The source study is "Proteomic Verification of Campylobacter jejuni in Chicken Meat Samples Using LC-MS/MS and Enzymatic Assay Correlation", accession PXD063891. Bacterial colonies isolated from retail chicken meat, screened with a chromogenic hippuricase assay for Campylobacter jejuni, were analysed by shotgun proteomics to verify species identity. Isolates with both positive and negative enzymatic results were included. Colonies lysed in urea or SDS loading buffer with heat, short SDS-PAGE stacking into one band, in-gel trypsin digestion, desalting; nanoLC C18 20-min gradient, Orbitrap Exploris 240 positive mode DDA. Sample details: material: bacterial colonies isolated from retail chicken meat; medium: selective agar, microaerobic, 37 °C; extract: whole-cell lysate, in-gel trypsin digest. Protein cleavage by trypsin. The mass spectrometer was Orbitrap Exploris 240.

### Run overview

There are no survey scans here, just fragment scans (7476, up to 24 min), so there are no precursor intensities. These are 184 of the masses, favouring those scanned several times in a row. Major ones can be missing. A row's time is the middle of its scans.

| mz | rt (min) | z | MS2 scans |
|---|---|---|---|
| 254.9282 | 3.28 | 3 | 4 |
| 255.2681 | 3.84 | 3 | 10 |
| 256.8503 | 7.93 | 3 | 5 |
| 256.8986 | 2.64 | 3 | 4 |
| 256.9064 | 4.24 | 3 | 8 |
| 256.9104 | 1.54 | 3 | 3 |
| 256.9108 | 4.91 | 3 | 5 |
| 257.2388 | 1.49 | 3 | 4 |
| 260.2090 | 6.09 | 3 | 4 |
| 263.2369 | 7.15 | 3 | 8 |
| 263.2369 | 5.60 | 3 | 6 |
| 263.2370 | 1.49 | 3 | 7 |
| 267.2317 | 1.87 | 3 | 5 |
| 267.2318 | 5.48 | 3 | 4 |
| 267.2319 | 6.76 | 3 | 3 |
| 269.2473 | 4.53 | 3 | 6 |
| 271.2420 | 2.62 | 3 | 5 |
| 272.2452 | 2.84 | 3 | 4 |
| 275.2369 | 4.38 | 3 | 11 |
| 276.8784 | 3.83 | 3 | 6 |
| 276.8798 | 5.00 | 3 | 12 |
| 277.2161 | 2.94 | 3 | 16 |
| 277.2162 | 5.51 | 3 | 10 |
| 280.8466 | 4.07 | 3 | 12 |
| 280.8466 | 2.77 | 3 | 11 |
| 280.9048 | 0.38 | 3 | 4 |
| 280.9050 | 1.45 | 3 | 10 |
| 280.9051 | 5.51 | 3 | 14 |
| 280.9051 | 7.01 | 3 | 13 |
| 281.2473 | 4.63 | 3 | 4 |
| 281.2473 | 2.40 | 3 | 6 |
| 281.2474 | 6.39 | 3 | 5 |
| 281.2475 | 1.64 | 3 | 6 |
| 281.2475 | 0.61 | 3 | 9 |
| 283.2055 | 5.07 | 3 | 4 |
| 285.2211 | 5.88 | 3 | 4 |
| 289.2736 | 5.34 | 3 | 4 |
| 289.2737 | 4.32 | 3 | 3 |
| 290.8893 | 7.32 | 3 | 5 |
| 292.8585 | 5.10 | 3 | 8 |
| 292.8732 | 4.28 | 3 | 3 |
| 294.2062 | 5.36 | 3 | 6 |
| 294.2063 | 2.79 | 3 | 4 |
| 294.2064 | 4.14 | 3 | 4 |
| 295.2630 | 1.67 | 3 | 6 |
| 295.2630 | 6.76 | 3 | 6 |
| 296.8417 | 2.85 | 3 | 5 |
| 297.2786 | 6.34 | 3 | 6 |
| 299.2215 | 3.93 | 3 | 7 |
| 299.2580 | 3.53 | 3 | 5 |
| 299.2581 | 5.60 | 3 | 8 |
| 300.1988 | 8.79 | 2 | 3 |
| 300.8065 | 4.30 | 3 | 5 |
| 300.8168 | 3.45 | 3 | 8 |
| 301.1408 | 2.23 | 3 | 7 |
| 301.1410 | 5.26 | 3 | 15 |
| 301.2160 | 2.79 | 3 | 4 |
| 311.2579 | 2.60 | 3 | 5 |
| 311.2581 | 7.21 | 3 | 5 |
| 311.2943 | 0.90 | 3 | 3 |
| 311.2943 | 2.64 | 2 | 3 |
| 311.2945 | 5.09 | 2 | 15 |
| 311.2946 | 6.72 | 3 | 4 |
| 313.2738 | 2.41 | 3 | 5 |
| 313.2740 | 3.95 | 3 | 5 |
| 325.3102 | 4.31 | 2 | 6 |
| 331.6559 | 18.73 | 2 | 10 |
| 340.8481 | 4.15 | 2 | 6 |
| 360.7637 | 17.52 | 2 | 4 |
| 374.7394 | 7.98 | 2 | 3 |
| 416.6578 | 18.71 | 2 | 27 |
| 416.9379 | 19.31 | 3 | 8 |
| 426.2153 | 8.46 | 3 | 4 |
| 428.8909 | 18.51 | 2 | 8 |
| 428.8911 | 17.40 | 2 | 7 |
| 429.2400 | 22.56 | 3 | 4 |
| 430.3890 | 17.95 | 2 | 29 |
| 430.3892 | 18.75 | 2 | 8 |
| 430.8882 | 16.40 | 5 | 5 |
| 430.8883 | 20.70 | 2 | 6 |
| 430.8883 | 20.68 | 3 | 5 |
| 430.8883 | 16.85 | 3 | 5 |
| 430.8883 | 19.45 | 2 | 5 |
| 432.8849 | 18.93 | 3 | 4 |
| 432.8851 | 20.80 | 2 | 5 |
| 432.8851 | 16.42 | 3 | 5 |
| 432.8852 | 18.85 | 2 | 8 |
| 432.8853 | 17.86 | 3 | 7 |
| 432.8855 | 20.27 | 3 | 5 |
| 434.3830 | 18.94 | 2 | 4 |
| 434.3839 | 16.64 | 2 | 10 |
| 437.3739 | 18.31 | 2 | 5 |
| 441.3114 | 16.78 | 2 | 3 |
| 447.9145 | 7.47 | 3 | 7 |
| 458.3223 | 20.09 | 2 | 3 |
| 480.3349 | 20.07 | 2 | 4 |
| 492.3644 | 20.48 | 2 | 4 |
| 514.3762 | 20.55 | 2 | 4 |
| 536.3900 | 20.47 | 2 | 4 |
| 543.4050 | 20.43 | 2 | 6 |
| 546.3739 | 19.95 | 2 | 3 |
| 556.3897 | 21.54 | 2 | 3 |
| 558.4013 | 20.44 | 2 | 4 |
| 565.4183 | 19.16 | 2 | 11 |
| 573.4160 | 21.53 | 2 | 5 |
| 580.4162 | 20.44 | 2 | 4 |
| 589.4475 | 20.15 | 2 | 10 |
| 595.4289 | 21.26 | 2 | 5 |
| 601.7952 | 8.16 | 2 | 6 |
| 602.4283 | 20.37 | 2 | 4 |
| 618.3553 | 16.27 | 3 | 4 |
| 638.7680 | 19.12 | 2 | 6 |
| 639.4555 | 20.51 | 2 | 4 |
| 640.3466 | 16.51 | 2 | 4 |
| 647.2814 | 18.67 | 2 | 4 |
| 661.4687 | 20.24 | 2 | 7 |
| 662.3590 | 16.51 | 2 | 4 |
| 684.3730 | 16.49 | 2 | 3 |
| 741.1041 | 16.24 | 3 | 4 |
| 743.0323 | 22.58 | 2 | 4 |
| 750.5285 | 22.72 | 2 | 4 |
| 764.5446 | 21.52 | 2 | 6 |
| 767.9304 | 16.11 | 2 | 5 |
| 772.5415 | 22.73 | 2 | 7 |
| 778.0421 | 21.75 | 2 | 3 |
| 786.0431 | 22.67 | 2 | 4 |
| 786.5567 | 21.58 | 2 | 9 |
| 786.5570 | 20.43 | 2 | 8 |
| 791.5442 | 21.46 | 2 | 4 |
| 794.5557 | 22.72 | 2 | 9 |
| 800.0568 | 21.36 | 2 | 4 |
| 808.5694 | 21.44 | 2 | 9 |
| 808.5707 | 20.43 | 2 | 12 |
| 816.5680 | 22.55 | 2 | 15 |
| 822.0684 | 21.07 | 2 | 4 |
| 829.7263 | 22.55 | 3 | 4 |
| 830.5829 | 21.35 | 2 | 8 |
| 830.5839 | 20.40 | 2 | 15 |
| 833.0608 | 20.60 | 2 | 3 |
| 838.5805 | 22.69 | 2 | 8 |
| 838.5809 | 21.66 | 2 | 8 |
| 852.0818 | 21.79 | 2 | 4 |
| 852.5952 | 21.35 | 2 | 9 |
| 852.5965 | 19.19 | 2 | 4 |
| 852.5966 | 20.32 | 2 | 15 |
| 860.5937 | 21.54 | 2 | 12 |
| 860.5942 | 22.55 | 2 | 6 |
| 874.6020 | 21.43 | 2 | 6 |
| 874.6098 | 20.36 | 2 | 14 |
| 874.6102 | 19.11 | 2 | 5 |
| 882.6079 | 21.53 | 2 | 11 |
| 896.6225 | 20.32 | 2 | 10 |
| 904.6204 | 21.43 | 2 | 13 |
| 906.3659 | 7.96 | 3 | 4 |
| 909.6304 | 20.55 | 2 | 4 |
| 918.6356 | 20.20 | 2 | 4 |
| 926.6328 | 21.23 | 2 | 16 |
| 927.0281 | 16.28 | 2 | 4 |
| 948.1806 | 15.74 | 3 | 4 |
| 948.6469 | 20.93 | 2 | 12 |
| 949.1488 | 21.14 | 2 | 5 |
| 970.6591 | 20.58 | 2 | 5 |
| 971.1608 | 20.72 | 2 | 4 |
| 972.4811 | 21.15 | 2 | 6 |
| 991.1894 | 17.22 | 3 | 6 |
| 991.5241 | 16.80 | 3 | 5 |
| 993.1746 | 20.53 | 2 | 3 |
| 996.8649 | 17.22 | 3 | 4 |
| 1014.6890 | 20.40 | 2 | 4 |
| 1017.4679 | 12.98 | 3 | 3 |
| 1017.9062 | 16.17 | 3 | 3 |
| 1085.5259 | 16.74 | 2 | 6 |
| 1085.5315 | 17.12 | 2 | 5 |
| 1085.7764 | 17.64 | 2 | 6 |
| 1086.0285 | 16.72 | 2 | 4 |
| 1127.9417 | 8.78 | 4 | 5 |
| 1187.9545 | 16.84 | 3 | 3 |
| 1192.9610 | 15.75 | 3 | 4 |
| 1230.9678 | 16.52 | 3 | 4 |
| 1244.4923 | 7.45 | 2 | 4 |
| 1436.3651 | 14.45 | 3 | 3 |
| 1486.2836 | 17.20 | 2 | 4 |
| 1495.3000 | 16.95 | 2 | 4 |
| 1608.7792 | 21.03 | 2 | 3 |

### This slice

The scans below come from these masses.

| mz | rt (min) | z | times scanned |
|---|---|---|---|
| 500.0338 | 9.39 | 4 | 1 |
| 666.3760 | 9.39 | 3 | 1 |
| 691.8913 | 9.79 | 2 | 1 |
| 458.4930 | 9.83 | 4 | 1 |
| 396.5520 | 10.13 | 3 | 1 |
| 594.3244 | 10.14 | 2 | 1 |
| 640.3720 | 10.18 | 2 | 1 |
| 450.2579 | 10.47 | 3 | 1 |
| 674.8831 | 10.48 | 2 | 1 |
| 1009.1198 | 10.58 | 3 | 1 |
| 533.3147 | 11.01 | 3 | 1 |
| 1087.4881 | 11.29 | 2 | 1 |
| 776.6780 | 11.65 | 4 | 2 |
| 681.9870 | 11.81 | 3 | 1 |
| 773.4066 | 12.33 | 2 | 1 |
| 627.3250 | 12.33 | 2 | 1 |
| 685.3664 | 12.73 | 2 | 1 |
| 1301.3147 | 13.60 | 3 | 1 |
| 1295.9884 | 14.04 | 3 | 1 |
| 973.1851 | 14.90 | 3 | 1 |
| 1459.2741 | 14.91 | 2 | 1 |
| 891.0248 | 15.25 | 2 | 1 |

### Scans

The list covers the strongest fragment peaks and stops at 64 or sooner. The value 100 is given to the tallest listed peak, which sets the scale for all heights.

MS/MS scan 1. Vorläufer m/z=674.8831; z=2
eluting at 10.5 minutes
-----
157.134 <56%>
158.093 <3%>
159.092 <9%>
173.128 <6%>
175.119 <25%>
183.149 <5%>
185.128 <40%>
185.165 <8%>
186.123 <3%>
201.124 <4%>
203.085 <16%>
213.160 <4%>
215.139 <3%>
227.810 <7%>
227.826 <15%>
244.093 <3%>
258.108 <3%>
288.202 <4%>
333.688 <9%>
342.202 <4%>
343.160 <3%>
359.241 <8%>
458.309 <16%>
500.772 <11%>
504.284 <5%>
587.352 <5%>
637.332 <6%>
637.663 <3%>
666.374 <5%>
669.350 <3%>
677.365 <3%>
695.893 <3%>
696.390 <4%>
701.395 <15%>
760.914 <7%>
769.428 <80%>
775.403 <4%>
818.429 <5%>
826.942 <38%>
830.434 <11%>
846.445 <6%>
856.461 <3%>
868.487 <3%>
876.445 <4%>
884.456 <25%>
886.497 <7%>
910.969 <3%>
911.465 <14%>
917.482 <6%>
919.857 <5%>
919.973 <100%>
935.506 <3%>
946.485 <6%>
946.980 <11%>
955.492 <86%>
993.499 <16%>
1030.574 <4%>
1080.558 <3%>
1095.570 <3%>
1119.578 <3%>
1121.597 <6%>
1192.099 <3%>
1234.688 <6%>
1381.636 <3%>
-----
Peptide call: VIELIDAYRTR (prob. 90%)
Ion assignments: y1 175.12; y5++ 333.69; a2 185.17; y5 666.37; y8++ 504.28; b3 342.20; b2 213.16; y9-NH3 1119.58; y1-NH3 158.09

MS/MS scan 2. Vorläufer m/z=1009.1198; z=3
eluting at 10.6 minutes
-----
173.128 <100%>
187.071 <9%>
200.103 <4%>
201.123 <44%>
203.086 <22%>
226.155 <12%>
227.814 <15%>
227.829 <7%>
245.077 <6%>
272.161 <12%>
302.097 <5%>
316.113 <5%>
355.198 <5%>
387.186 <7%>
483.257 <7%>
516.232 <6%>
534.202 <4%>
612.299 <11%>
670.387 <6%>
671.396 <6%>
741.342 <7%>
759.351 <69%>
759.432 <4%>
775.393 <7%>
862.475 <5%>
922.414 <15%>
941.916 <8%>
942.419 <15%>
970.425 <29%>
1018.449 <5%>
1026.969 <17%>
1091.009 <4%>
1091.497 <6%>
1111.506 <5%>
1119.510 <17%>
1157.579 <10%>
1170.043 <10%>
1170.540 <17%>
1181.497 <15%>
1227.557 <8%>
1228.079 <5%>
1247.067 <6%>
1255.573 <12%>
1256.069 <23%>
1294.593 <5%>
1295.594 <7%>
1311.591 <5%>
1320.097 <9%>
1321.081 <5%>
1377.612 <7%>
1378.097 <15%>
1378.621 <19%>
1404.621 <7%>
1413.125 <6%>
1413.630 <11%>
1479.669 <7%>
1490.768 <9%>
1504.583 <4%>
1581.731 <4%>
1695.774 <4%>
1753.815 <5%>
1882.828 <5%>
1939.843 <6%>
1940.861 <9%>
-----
Peptide call: SLADEGNTGQLGPEYDRNWYPKEGAEE (prob. 99%)
Ion assignments: a2 173.13; y7 759.35; b2 201.12; y16++ 970.43; y22++ 13C 1256.07; y11 1378.62; y17++ 1026.97; y20++ 13C 1170.54; y19++ 1119.51; y25+++ 942.42; y8 922.41; b3 272.16; y22++ 1255.57; internal PK 226.16; internal PKEGAE 612.30; y25++ 13C 1413.63; y20++ 1170.04; y16 13C 1940.86; internal AD 187.07; y23++ 1320.10; y15++ 941.92; internal PKEGA 483.26; y25-NH3++ 1404.62; y24++ 1377.61; b4 387.19; y7-H2O 741.34; internal DE 245.08; b5 516.23; y22-NH3++ 1247.07; y25++ 1413.13; y16 1939.84; y23-NH3++ 1311.59; y15 1882.83; internal DEG 302.10; y17-NH3++ 1018.45; internal PKE 355.20; internal ADE 316.11; y18++ 1091.01; y5 534.20

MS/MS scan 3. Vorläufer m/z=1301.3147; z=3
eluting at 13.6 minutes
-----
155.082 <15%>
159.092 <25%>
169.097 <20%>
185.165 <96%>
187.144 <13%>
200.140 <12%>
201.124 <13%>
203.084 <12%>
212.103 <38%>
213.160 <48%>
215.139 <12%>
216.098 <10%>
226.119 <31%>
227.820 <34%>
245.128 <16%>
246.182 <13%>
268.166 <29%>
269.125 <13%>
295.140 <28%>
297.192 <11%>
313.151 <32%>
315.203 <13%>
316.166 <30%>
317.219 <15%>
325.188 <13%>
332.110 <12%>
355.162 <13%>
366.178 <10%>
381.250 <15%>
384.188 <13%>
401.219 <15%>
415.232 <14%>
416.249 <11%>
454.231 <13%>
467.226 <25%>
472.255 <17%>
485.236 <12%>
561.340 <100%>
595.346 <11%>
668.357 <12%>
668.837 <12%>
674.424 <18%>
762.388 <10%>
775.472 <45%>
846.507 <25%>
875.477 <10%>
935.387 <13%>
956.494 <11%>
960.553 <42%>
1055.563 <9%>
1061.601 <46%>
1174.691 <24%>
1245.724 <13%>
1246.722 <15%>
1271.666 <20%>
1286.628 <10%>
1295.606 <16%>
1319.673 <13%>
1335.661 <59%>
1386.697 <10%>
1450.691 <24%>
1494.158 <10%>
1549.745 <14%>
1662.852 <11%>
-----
Peptide call: TLWAPDDTITATTQIEGSAPAVIVDPGM[+15.9949]LNLYDTPAK (prob. 85%)
Ion assignments: y12 1335.66; imm. W 159.09; y13 1450.69; y12-CH4SO 1271.67; b4 472.26; b3 401.22; y14 1549.75; a2 187.14; y3 315.20; y2-NH3 201.12; y2-H2O 200.14; b2 215.14; y3-H2O 297.19; y4 416.25; y18-H2O++ 956.49; y15 1662.85; y13-CH4SO 1386.70; b12 1286.63

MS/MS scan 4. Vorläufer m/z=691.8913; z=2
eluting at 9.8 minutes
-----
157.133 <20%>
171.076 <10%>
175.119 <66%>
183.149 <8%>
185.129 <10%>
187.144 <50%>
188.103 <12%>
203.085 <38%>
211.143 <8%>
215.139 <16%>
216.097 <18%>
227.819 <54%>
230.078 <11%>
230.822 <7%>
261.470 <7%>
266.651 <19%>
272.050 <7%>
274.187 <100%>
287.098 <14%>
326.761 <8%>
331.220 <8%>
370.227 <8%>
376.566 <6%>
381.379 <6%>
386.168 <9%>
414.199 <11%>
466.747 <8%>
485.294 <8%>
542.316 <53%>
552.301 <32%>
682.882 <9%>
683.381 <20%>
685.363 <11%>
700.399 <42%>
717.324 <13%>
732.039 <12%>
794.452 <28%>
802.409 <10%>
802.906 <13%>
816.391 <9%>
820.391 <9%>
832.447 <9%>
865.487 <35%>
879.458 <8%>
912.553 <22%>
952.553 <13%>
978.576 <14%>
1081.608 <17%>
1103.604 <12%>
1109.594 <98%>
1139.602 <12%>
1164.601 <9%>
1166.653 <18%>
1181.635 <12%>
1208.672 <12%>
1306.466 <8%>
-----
Peptide call: ALDNIRPSLEVR (prob. 99%)
Ion assignments: y2 274.19; b10 1109.59; y1 175.12; y9++ 542.32; y6 700.40; a2 157.13; b6 683.38; a10 1081.61; y8-NH3 952.55; y10-NH3 1181.64; b11 1208.67; b4 414.20; internal DN 230.08; b2 185.13; prec-H2O++ 682.88; y8++ 485.29

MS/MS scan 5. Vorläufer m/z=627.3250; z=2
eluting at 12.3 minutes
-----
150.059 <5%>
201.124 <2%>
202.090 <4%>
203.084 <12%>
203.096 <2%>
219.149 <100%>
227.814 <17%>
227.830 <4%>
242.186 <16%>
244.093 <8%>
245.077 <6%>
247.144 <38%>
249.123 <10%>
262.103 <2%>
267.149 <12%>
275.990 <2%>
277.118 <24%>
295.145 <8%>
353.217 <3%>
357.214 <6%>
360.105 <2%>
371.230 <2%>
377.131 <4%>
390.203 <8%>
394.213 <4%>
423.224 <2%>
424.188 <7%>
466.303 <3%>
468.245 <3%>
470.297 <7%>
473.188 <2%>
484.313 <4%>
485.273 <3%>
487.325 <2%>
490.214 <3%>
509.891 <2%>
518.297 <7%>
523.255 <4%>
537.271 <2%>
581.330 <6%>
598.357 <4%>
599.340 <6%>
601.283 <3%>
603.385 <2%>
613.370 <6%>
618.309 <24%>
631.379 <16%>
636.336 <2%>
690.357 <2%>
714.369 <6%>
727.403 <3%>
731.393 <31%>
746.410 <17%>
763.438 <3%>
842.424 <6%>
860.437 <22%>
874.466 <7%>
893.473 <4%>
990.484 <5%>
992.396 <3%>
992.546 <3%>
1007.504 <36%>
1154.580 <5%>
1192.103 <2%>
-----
Peptide call: VFFELKLDQD (prob. 99%)
Ion assignments: a2 219.15; b2 247.14; y8 1007.50; y6 731.39; y5 618.31; internal FE 277.12; y7 860.44; internal LK 242.19; internal FF-CO 267.15; internal FE-CO 249.12; internal FEL 390.20; internal FF 295.15; y2-H2O 244.09; internal LKLD 470.30; internal FFE 424.19; internal FELK 518.30; internal KLD 357.21; y7-H2O 842.42; y6-NH3 714.37; y2-NH3 245.08; y8-NH3 990.48; y9 1154.58; b3 394.21; b4 523.26; internal ELKL 484.31; y3 377.13; b8 992.55; internal KLDQ 485.27; y5-NH3 601.28; y4 490.21; internal ELK-H2O 353.22; internal ELK 371.23; y2 262.10; b5 636.34; y4-NH3 473.19; internal FFEL 537.27; y3-NH3 360.11

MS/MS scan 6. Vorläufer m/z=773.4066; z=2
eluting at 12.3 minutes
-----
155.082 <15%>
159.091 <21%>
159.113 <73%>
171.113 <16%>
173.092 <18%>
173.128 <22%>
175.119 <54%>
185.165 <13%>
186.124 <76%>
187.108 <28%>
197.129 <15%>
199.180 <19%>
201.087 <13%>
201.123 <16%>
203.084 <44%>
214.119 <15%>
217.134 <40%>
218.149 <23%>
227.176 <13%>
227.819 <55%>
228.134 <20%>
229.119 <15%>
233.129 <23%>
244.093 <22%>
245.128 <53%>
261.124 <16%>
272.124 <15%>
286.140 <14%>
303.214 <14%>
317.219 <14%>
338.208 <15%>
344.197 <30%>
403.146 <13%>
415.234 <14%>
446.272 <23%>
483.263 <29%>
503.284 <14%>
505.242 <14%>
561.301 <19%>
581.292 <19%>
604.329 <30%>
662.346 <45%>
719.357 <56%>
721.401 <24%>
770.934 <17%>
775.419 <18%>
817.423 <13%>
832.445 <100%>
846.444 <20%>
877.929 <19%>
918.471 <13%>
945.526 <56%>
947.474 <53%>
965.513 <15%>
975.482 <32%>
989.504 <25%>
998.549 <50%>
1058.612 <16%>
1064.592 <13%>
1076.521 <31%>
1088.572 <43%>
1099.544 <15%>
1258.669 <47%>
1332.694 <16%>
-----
Peptide call: NVPFVATLAQHVYS (prob. 90%)
Ion assignments: a2 186.12; y10 1088.57; y9 989.50; y12 1332.69; b2 214.12; y4 505.24; y8 918.47; y7 817.42
Probably mixed in: KVVLELGGSDPYILLDTADVAK/3 at m/z 772.76, with y2 218.15; y3 317.22; y5 503.28; y6 604.33; y7 719.36; y8 832.45; y9 945.53; b10 998.55; y10 1058.61; b12 1258.67

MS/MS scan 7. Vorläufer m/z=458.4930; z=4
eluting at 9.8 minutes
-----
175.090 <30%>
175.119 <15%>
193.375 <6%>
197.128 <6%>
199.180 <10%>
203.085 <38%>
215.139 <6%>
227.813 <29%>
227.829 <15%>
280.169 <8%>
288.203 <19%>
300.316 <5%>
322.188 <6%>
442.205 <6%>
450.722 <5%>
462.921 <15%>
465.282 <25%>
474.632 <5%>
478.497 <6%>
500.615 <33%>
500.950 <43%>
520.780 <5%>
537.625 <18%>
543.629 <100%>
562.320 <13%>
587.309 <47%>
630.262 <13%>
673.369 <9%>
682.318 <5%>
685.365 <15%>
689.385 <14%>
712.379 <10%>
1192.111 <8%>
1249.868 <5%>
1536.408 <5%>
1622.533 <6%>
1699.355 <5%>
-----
Peptide call: AMEIGREDLAREALTR (prob. 90%)
Ion assignments: y14+++ 543.63; y13+++ 13C 500.95; b2 203.09; y13+++ 500.62; a2 175.09; y8++ 465.28; y12+++ 462.92; y1 175.12; y12-NH3++ 685.37; internal LT-H2O 197.13; internal LT 215.14

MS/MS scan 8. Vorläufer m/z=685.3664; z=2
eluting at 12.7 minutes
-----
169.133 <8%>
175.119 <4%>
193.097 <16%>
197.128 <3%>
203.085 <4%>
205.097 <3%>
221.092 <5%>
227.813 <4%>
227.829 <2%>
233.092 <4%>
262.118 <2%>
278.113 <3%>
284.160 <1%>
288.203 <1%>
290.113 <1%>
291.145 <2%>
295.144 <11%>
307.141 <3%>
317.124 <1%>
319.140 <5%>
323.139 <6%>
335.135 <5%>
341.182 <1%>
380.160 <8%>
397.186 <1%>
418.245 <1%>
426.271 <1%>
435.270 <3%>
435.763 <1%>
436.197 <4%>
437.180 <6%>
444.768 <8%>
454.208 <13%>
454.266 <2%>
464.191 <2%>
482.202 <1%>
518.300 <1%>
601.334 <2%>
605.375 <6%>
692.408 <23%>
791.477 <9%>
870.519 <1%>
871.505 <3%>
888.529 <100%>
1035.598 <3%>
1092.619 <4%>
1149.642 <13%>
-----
Peptide call: GYGGFPVSGIFLR (prob. 99%)
Ion assignments: y8 888.53; y6 692.41; a2 193.10; a5 454.21; y11 1149.64; y7 791.48; internal PV-CO 169.13; y8++ 444.77; y5 605.38; b4 335.14; b2 221.09; y1 175.12; y10 1092.62; y9 1035.60; internal PV 197.13; b3 278.11; y8-NH3 871.51; a4 307.14; y3 435.27; internal GF 205.10; internal GGF 262.12; internal PVSGIF 601.33; internal PVSGI 454.27; b5-H2O 464.19; b5 482.20; y9++ 518.30; y8-H2O 870.52; internal PVSG 341.18; y2 288.20; internal PVS 284.16; y8-H2O++ 435.76; y3-NH3 418.25; b4-H2O 317.12

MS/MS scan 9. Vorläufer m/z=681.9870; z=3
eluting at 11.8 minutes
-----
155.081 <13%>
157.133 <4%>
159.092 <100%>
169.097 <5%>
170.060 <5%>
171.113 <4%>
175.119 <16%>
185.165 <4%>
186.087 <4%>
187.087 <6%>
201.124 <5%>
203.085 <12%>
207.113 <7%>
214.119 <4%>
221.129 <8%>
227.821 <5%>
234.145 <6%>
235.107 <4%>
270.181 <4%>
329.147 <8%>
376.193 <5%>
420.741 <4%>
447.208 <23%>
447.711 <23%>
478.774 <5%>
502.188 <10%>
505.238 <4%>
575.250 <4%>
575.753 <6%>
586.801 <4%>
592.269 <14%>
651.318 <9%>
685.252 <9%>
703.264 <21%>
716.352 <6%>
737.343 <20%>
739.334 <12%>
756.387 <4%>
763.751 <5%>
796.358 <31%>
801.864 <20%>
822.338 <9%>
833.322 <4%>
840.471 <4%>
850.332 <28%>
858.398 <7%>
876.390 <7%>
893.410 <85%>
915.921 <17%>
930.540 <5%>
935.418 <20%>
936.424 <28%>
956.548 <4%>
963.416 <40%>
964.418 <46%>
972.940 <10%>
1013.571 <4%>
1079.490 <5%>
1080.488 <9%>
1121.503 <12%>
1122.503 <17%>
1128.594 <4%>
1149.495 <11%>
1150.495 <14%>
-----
Peptide call: VNDLEGDESLYREMFAR (prob. 99%)
Ion assignments: y13++ 801.86; y12++ 737.34; b16++ 935.42; y15++ 915.92; y1 175.12; y16++ 972.94; y10++ 651.32; b3 329.15; y14++ 858.40; y3-NH3 376.19; y9++ 586.80; b2 214.12

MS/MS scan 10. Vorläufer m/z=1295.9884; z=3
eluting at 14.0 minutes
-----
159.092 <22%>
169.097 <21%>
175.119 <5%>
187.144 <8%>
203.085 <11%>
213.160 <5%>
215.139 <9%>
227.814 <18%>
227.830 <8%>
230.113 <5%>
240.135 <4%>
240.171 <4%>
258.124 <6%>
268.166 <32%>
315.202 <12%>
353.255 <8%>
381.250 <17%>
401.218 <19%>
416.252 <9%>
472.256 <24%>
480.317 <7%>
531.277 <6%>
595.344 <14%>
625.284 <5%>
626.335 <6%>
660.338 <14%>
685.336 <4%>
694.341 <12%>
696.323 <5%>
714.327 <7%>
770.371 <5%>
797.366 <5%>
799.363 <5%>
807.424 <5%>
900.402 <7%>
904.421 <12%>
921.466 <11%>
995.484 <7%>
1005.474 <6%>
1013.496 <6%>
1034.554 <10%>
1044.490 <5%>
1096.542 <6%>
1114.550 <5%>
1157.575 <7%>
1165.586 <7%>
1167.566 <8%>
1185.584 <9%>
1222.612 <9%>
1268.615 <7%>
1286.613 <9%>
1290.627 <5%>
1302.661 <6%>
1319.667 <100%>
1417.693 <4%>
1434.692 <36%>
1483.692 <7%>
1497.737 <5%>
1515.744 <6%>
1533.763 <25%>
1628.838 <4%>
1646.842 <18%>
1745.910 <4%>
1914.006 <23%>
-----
Relative to scan 3, this peptide measures about 15.98 Da lighter. Recurring here: scan 3's b2, b3, b4, b12, y3 and y4. Shifted by that mass: scan 3's y12 to 1319.67, y13 to 1434.69, y14 to 1533.76, y15 to 1646.84.
Peptide call: TLWAPDDTITATTQIEGSAPAVIVDPGMLNLYDTPAK (prob. 99%)
Ion assignments: y12 1319.67; y13 1434.69; internal PAV 268.17; y14 1533.76; b4 472.26; y18 1914.01; imm. W 159.09; internal AP 169.10; b3 401.22; y15 1646.84; internal PAVI 381.25; y12++ 660.34; internal PAVIVD 595.34; y3 315.20; y6 694.34; y8 921.47; y9 1034.55; b12 1286.61; y11 1222.61; y4 416.25; b2 215.14; b11 1185.58; a2 187.14; b11-H2O 1167.57; internal PAVIV 480.32; b12-H2O 1268.62; b8 900.40; b9-H2O 995.48; y10 1165.59; internal WA 258.12; y5 531.28; internal PGMLNL 626.34; b9 1013.50; b10-H2O 1096.54; b14 1515.74; internal TQ 230.11; y7 807.42; b14-H2O 1497.74; b10 1114.55; b7 799.36; internal VI 213.16; internal APA 240.14; y16 1745.91

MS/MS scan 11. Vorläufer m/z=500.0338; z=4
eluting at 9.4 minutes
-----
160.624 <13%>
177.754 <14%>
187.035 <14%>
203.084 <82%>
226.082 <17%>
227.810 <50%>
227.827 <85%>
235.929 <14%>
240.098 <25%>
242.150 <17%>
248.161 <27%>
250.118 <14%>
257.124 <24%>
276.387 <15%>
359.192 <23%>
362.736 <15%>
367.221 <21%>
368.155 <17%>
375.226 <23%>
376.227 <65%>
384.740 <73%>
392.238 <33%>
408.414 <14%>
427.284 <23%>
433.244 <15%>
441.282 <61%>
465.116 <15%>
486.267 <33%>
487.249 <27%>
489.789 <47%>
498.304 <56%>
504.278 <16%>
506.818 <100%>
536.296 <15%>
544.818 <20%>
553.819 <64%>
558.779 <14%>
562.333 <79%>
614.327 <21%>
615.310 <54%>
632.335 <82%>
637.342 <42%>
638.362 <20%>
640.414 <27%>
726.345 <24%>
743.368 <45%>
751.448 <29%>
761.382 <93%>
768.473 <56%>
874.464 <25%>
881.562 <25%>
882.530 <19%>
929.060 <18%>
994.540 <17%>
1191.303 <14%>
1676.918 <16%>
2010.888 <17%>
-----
Peptide call: KRLELQINQLEQQQTK (prob. 99%)
Ion assignments: y6 761.38; y5 632.34; b9++ 562.33; b6++ 384.74; b6-NH3++ 376.23; b9-NH3++ 553.82; b7++ 441.28; b8++ 498.30; b6 768.47; y5-NH3 615.31; b8-NH3++ 489.79; y6-H2O 743.37; y4-H2O 486.27; b6-NH3 751.45; b5 640.41; y2 248.16; y4-NH3 487.25; y7 874.46; b7 881.56; internal QQ 257.12; y3-NH3 359.19; b9+++ 375.23; y5-H2O 614.33; internal LQ 242.15; y4 504.28

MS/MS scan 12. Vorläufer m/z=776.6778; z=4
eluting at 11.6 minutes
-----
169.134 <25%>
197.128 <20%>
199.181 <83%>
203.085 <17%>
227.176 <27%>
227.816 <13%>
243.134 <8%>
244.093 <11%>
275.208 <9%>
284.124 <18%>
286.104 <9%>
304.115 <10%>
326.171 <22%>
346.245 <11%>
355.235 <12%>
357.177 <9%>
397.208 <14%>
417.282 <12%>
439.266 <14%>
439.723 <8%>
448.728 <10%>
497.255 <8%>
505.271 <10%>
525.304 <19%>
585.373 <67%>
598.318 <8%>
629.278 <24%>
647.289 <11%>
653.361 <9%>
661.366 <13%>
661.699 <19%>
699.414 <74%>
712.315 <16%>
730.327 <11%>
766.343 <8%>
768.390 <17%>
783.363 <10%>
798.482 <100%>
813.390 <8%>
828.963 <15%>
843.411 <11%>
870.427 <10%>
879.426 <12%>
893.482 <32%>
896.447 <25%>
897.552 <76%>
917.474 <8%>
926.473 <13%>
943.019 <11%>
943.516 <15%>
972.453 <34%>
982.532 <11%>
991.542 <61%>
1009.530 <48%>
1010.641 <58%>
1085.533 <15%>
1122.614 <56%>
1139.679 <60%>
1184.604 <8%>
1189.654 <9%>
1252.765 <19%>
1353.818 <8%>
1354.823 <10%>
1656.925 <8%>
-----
Peptide call: ILQDGAKPADLPVETSDTLELVVNPAAAKK (prob. 99%)
Ion assignments: y8 798.48; a2 199.18; y9 897.55; y7 699.41; y6 585.37; y19++ 991.54; y11 1139.68; y10 1010.64; b11 1122.61; b10 1009.53; y17++ 893.48; b2 227.18; internal PV-CO 169.13; internal PVETSD 629.28; internal DLP 326.17; internal PV 197.13; y19+++ 13C 661.70; y12 1252.77; internal PAD 284.12; y16++ 828.96; y18++ 13C 943.52; internal PAAAK 439.27; internal PADL 397.21; b18++ 926.47; y19+++ 661.37; b3 355.24; y4 417.28; y3 346.25; y19-H2O++ 982.53; internal QD 244.09; y18++ 943.02; y13 13C 1354.82; b10++ 505.27; internal TSD 304.12; y23++ 1189.65; y2 275.21; internal LQD 357.18; internal TSD-H2O 286.10; b18-H2O++ 917.47; internal LE 243.13; y16 1656.93; y13 1353.82; b6 598.32

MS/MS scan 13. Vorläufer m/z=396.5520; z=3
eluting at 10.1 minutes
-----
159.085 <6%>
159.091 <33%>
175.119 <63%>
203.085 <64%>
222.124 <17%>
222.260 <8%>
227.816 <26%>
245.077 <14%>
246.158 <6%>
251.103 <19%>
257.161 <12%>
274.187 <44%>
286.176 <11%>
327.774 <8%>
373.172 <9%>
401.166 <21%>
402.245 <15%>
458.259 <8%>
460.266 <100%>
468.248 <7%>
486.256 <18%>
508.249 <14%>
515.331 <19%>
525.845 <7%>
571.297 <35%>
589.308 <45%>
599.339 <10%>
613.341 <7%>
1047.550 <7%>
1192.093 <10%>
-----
Peptide call: LKDELEWVR (prob. 99%)
Ion assignments: y3 460.27; y1 175.12; y4 589.31; y2 274.19; y4-H2O 571.30; imm. W 159.09; b4 486.26; y3-NH3++ 222.12; internal DE 245.08; y2-NH3 257.16; b5 599.34; internal KDE 373.17; a4 458.26; b4-H2O 468.25

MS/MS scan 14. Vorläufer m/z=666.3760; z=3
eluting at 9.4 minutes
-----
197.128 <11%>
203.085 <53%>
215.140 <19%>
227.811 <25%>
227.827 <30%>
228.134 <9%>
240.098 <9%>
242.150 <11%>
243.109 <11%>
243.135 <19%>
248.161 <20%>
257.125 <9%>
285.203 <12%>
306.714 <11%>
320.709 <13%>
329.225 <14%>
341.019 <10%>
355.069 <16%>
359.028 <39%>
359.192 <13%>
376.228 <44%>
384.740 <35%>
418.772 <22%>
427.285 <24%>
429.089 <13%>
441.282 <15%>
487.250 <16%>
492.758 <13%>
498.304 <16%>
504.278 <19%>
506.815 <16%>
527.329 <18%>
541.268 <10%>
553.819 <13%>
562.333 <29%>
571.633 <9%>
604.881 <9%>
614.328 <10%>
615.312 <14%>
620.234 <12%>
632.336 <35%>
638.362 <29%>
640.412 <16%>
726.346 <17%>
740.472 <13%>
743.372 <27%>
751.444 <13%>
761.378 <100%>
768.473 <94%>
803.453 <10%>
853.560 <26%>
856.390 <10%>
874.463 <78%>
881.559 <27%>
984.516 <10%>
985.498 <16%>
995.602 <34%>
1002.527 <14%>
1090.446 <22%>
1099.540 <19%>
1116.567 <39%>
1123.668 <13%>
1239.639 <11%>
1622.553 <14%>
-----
Same neutral mass as scan 11, in a different charge state and at about the same time. Recurring here: that scan's b7++, b8++, b9++, y2, y4, y5, y6 and y7.
Peptide call: KRLELQINQLEQQQTK (prob. 99%)
Ion assignments: y6 761.38; b6 768.47; y7 874.46; b6-NH3++ 376.23; y9 1116.57; b6++ 384.74; y5 632.34; b8 995.60; b9++ 562.33; y6-H2O 743.37; b7 881.56; a7 853.56; y2 248.16; y9-NH3 1099.54; internal LE 243.14; internal LE-CO 215.14; y4 504.28; b4 527.33; b8++ 498.30; y4-NH3 487.25; b5 640.41; y8-NH3 985.50; b7++ 441.28; y8 1002.53; y5-NH3 615.31; b9 1123.67; y8-H2O++ 492.76; b5++ 320.71; b6-NH3 751.44; y3-NH3 359.19; b9-NH3++ 553.82; b2 285.20; internal NQ 243.11; internal LQ 242.15; y8-H2O 984.52; y5-H2O 614.33; internal QQ 257.13; internal IN 228.13

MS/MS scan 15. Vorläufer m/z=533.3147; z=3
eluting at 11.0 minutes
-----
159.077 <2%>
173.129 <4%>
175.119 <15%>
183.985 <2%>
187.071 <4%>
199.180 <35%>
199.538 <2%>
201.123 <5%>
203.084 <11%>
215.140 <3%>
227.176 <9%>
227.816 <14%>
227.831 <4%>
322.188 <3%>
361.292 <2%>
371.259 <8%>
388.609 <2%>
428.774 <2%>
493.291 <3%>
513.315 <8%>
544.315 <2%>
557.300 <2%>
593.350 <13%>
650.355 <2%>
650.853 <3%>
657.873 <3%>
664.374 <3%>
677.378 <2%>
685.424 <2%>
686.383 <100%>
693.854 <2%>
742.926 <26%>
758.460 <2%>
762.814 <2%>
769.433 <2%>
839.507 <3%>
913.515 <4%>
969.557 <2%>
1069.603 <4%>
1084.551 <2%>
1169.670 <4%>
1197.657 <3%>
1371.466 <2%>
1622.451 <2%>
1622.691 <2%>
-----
Peptide call: IIGEVTEDRLAILR (prob. 99%)
Ion assignments: y12++ 686.38; a2 199.18; y13++ 742.93; y1 175.12; y10++ 593.35; b2 227.18; y6++ 371.26; internal VT 201.12; y9-NH3 1069.60; internal GE 187.07; internal VT-CO 173.13; y11++ 657.87; b11 1197.66; y8++ 493.29; y7-NH3 839.51; internal GE-CO 159.08; y7++ 428.77; y12-H2O++ 677.38

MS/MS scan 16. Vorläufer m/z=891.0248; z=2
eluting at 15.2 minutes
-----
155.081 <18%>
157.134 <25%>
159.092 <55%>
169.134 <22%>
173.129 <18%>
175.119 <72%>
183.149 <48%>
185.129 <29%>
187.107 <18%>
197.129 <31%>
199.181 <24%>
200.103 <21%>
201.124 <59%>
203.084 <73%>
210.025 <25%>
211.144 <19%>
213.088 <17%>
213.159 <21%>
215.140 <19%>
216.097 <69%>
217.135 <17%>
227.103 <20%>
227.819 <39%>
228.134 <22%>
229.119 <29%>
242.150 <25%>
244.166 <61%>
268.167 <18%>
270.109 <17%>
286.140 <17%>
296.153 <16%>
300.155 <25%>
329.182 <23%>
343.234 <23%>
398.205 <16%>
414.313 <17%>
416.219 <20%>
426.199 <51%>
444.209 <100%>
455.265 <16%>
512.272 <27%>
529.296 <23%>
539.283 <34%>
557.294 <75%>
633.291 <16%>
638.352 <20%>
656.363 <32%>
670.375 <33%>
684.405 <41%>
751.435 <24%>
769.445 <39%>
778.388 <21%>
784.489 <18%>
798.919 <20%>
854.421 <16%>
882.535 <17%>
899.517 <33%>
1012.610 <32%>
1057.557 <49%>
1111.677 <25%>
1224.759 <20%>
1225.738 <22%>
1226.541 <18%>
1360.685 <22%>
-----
Peptide call: SGALDIIVIDSVAALVPK (prob. 99%)
Ion assignments: b5 444.21; b6 557.29; b3 216.10; y2 244.17; b5-H2O 426.20; b8 769.45; b6-H2O 539.28; b7 670.38; y9 899.52; y10 1012.61; internal GAL 242.15; internal ALD 300.16; y11 1111.68; b8-H2O 751.44; a6 529.30; b4 329.18; y3 343.23; y12 1224.76; y8 784.49; b9 882.54

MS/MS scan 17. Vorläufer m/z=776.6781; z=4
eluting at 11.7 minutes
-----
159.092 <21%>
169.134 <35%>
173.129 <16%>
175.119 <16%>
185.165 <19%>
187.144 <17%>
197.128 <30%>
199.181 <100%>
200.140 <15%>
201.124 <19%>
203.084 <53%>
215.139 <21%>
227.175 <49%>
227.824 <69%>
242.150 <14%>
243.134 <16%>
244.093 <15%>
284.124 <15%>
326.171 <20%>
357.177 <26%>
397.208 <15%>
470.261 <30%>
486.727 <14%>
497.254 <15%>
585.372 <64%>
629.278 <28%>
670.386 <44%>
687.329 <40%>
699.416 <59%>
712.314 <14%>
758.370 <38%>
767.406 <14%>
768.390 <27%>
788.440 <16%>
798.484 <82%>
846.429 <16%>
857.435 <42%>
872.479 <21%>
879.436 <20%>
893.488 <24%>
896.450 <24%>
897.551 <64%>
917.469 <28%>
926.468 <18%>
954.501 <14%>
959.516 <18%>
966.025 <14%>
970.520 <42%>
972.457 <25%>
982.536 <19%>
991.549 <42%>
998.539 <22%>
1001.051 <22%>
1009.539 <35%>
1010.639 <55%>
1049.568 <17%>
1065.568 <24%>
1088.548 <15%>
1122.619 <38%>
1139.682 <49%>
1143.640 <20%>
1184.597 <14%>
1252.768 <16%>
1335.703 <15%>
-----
Same precursor as scan 12 and at about the same time. Shared peaks include scan 12's y7, y8, y9, y10, y11, y12, y17++ and y19++.
Peptide call: ILQDGAKPADLPVETSDTLELVVNPAAAKK (prob. 90%)
Ion assignments: a2 199.18; y8 798.48; y9 897.55; y6 585.37; y7 699.42; y10 1010.64; y11 1139.68; b2 227.18; y19++ 991.55; b11 1122.62; internal PV-CO 169.13; b10 1009.54; internal PV 197.13; b4 470.26; internal PVETSD 629.28; b18-H2O++ 917.47; internal LQD 357.18; y17++ 893.49; internal TL 215.14; internal DLP 326.17; y19-H2O++ 982.54; b18++ 926.47; internal TL-CO 187.14; internal LE 243.13; y12 1252.77; internal QD 244.09; internal PADL 397.21; internal PAD 284.12; b26-NH3++ 1335.70; internal AK 200.14; internal LQ 242.15

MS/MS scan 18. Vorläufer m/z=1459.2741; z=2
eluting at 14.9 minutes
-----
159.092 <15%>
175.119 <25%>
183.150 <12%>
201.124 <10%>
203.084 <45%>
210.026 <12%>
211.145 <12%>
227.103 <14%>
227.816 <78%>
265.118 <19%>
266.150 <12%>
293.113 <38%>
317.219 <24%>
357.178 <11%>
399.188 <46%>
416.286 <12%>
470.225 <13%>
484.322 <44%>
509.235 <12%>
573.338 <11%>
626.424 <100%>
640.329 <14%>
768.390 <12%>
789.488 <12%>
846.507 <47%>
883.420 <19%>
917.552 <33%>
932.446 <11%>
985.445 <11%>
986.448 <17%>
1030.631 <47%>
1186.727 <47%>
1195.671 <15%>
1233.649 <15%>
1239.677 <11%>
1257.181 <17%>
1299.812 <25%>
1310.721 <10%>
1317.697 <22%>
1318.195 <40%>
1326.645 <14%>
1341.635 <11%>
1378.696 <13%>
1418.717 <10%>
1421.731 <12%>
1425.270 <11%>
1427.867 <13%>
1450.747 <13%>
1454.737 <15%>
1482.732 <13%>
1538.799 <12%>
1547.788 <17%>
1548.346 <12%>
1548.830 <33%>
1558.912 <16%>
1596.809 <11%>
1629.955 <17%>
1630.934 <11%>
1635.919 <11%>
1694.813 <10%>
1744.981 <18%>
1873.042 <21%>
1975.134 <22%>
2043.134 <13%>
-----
Peptide call: EYIPSVDAGIQDAMQLGVLAGYPLVGIK (prob. 99%)
Ion assignments: y6 626.42; y8 846.51; y12 1186.73; y10 1030.63; internal PSVD 399.19; internal AM 203.08; b2 293.11; y9 917.55; y13 1299.81; y3 317.22; y18 1873.04; a2 265.12; y17 1744.98; y16 1629.96; y15 1558.91; y14 1427.87; y20 2043.13; prec-NH3++ 1450.75; internal PSVDA 470.23; y7 789.49; internal IP-CO 183.15; y4 416.29; internal IP 211.15; b13-H2O 1341.64; b9 932.45; internal IQD 357.18

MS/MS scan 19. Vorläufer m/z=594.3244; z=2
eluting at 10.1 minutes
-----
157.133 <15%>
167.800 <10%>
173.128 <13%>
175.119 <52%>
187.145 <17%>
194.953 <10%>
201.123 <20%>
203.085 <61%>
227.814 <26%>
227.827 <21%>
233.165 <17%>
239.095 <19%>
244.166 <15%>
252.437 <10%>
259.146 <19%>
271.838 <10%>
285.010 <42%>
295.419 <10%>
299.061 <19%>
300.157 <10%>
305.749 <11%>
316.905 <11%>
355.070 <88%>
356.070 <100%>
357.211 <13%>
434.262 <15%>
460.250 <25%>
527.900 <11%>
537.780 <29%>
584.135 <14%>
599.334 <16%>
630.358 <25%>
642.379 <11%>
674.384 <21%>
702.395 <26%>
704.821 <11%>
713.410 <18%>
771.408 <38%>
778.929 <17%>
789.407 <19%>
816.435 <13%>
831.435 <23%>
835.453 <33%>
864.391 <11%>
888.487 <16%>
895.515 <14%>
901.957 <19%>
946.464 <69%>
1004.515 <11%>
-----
Peptide call: LKDELEWVR (prob. 99%)
Ion assignments: y7 946.46; y1 175.12; y8++ 537.78; y5 702.40; y6 831.44; b5 599.33; b3 357.21

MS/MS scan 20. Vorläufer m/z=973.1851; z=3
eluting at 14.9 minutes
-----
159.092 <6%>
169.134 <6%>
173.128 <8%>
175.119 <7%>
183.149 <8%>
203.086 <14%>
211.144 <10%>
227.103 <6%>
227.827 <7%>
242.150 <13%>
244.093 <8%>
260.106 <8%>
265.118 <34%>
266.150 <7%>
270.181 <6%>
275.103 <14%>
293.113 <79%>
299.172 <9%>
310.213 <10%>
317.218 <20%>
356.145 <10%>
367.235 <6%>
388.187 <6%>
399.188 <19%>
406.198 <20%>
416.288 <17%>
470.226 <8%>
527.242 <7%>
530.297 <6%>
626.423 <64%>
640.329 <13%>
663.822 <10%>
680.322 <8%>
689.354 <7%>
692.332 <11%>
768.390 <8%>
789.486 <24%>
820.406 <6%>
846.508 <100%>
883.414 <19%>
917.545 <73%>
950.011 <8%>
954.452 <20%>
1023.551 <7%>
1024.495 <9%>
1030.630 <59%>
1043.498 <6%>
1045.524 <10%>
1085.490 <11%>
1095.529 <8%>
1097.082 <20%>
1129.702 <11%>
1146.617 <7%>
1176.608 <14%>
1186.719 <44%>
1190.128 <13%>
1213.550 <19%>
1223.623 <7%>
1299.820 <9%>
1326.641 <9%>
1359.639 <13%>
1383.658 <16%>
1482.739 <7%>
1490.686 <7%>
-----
Same neutral mass as scan 18, at another charge and at about the same time. Shared peaks include scan 18's y3, y4, y6, y7, y8, y9, y10 and y12.
Peptide call: EYIPSVDAGIQDAMQLGVLAGYPLVGIK (prob. 99%)
Ion assignments: y8 846.51; b2 293.11; y9 917.55; y6 626.42; y10 1030.63; y12 1186.72; a2 265.12; y7 789.49; y3 317.22; b3 406.20; internal PSVD 399.19; y4 416.29; internal AM 203.09; b2-H2O 275.10; b13 1359.64; y11 1129.70; internal IP 211.14; internal PLV 310.21; b10 1045.52; internal GIQ 299.17; internal MQ 260.11; internal IP-CO 183.15; internal QD 244.09; internal PSVDA 470.23; b6 689.35; b14 1490.69; internal PLVG 367.24; b3-H2O 388.19; internal LGV 270.18
Probably mixed in: IAGEDIWPMPIPEEMLAGFDSTAADLK/3 at m/z 973.14, with b3 242.15; y8 820.41; y10 1024.50; y11 1095.53

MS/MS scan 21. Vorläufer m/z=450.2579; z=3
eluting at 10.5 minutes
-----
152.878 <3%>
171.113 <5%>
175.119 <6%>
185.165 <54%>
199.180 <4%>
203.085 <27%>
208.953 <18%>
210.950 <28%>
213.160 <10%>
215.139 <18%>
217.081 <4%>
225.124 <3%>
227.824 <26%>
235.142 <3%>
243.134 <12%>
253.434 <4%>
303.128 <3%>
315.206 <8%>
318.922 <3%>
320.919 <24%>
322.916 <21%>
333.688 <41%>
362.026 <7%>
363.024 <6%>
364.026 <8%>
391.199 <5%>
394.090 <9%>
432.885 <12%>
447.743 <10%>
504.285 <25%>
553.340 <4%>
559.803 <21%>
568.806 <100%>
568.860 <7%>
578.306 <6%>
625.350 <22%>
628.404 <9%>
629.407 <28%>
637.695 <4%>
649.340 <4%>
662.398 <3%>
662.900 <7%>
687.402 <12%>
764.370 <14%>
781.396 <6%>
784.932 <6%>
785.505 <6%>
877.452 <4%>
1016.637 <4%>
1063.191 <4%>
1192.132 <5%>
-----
Same neutral mass as scan 1, at another charge and at about the same time. Shared peaks include that scan's b2, y1, y5++ and y8++.
Peptide call: VIELIDAYRTR (prob. 99%)
Ion assignments: y9++ 568.81; a2 185.17; y5++ 333.69; y8++ 504.29; y10++ 625.35; y9-H2O++ 559.80; internal IE-CO 215.14; y6-NH3 764.37; internal IE 243.13; b2 213.16; y7++ 447.74; y6 781.40; y1 175.12; y4-NH3 578.31; y6++ 391.20; y5-NH3 649.34; y7-NH3 877.45; internal IE-H2O 225.12

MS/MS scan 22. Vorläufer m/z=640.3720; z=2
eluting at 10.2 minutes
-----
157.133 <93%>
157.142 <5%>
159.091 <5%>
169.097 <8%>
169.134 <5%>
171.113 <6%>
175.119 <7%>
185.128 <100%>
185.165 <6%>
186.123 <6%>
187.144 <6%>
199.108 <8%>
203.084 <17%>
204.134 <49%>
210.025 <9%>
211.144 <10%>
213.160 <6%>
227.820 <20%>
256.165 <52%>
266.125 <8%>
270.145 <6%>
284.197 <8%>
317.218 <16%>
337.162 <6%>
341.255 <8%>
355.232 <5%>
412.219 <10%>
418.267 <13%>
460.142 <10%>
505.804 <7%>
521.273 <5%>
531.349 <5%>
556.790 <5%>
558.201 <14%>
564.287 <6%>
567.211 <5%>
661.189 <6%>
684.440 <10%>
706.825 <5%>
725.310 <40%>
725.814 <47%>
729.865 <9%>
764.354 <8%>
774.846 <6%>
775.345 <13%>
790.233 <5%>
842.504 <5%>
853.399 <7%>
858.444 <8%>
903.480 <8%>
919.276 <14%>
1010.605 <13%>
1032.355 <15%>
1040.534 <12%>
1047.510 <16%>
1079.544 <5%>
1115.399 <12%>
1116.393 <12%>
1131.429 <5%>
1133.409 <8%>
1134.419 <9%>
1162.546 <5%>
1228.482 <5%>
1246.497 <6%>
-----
Peptide call: TPAPASAPVLLSR (prob. 90%)
Ion assignments: y10 1010.61; y6 684.44; b2 199.11; y1 175.12; y10++ 505.80; b3 270.15; a2 171.11; y8 842.50

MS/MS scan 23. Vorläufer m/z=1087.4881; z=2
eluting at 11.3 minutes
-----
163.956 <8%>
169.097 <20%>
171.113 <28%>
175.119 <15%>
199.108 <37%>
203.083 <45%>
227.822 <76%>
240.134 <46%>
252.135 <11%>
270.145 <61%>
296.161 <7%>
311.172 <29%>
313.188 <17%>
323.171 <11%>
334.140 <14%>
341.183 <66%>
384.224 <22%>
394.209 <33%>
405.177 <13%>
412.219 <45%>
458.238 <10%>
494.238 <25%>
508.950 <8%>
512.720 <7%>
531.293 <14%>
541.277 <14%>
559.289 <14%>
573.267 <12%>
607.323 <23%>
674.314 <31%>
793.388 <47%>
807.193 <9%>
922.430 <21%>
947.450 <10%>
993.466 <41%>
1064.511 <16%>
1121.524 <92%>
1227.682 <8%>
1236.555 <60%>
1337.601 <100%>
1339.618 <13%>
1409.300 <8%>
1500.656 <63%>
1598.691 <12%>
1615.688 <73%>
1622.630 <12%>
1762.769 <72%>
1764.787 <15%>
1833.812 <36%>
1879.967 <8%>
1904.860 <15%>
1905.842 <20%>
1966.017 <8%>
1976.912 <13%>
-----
Peptide call: TPAAAFDYTDGAAEGEISMTR (prob. 99%)
Ion assignments: y13 1337.60; y11 1121.52; y15 1615.69; y16 1762.77; b4 341.18; y14 1500.66; b3 270.15; y12 1236.56; y7 793.39; internal PAA 240.13; b5 412.22; y9 993.47; b2 199.11; y17 1833.81; b5-H2O 394.21; b7 674.31; internal PAAA 311.17; a2 171.11; y4 494.24; y5 607.32; a5 384.22; y8 922.43; internal PA 169.10; a4 313.19; y10 1064.51; y1 175.12; a6 531.29; internal AFD 334.14; b6 559.29; b6-H2O 541.28; internal AAFD 405.18; internal PAAAFD 573.27; b3-H2O 252.14; b4-H2O 323.17; internal PAAAF 458.24

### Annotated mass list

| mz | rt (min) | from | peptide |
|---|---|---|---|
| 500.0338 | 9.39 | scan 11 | KRLELQINQLEQQQTK |
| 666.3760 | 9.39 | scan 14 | KRLELQINQLEQQQTK |
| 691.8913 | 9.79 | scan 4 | ALDNIRPSLEVR |
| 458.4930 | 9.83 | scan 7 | AMEIGREDLAREALTR |
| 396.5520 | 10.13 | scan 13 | LKDELEWVR |
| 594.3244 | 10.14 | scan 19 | LKDELEWVR |
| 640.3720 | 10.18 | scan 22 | TPAPASAPVLLSR |
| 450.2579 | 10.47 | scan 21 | VIELIDAYRTR |
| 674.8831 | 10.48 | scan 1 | VIELIDAYRTR |
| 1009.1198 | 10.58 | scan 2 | SLADEGNTGQLGPEYDRNWYPKEGAEE |
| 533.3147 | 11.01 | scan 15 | IIGEVTEDRLAILR |
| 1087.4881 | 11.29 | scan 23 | TPAAAFDYTDGAAEGEISMTR |
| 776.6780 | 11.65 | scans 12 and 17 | ILQDGAKPADLPVETSDTLELVVNPAAAKK |
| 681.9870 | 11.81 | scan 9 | VNDLEGDESLYREMFAR |
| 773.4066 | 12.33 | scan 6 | NVPFVATLAQHVYS |
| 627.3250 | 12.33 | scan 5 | VFFELKLDQD |
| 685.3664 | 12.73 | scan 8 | GYGGFPVSGIFLR |
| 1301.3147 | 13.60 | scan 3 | TLWAPDDTITATTQIEGSAPAVIVDPGM[+15.9949]LNLYDTPAK |
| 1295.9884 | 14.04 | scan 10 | TLWAPDDTITATTQIEGSAPAVIVDPGMLNLYDTPAK |
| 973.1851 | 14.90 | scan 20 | EYIPSVDAGIQDAMQLGVLAGYPLVGIK |
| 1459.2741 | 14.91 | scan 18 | EYIPSVDAGIQDAMQLGVLAGYPLVGIK |
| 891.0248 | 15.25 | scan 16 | SGALDIIVIDSVAALVPK |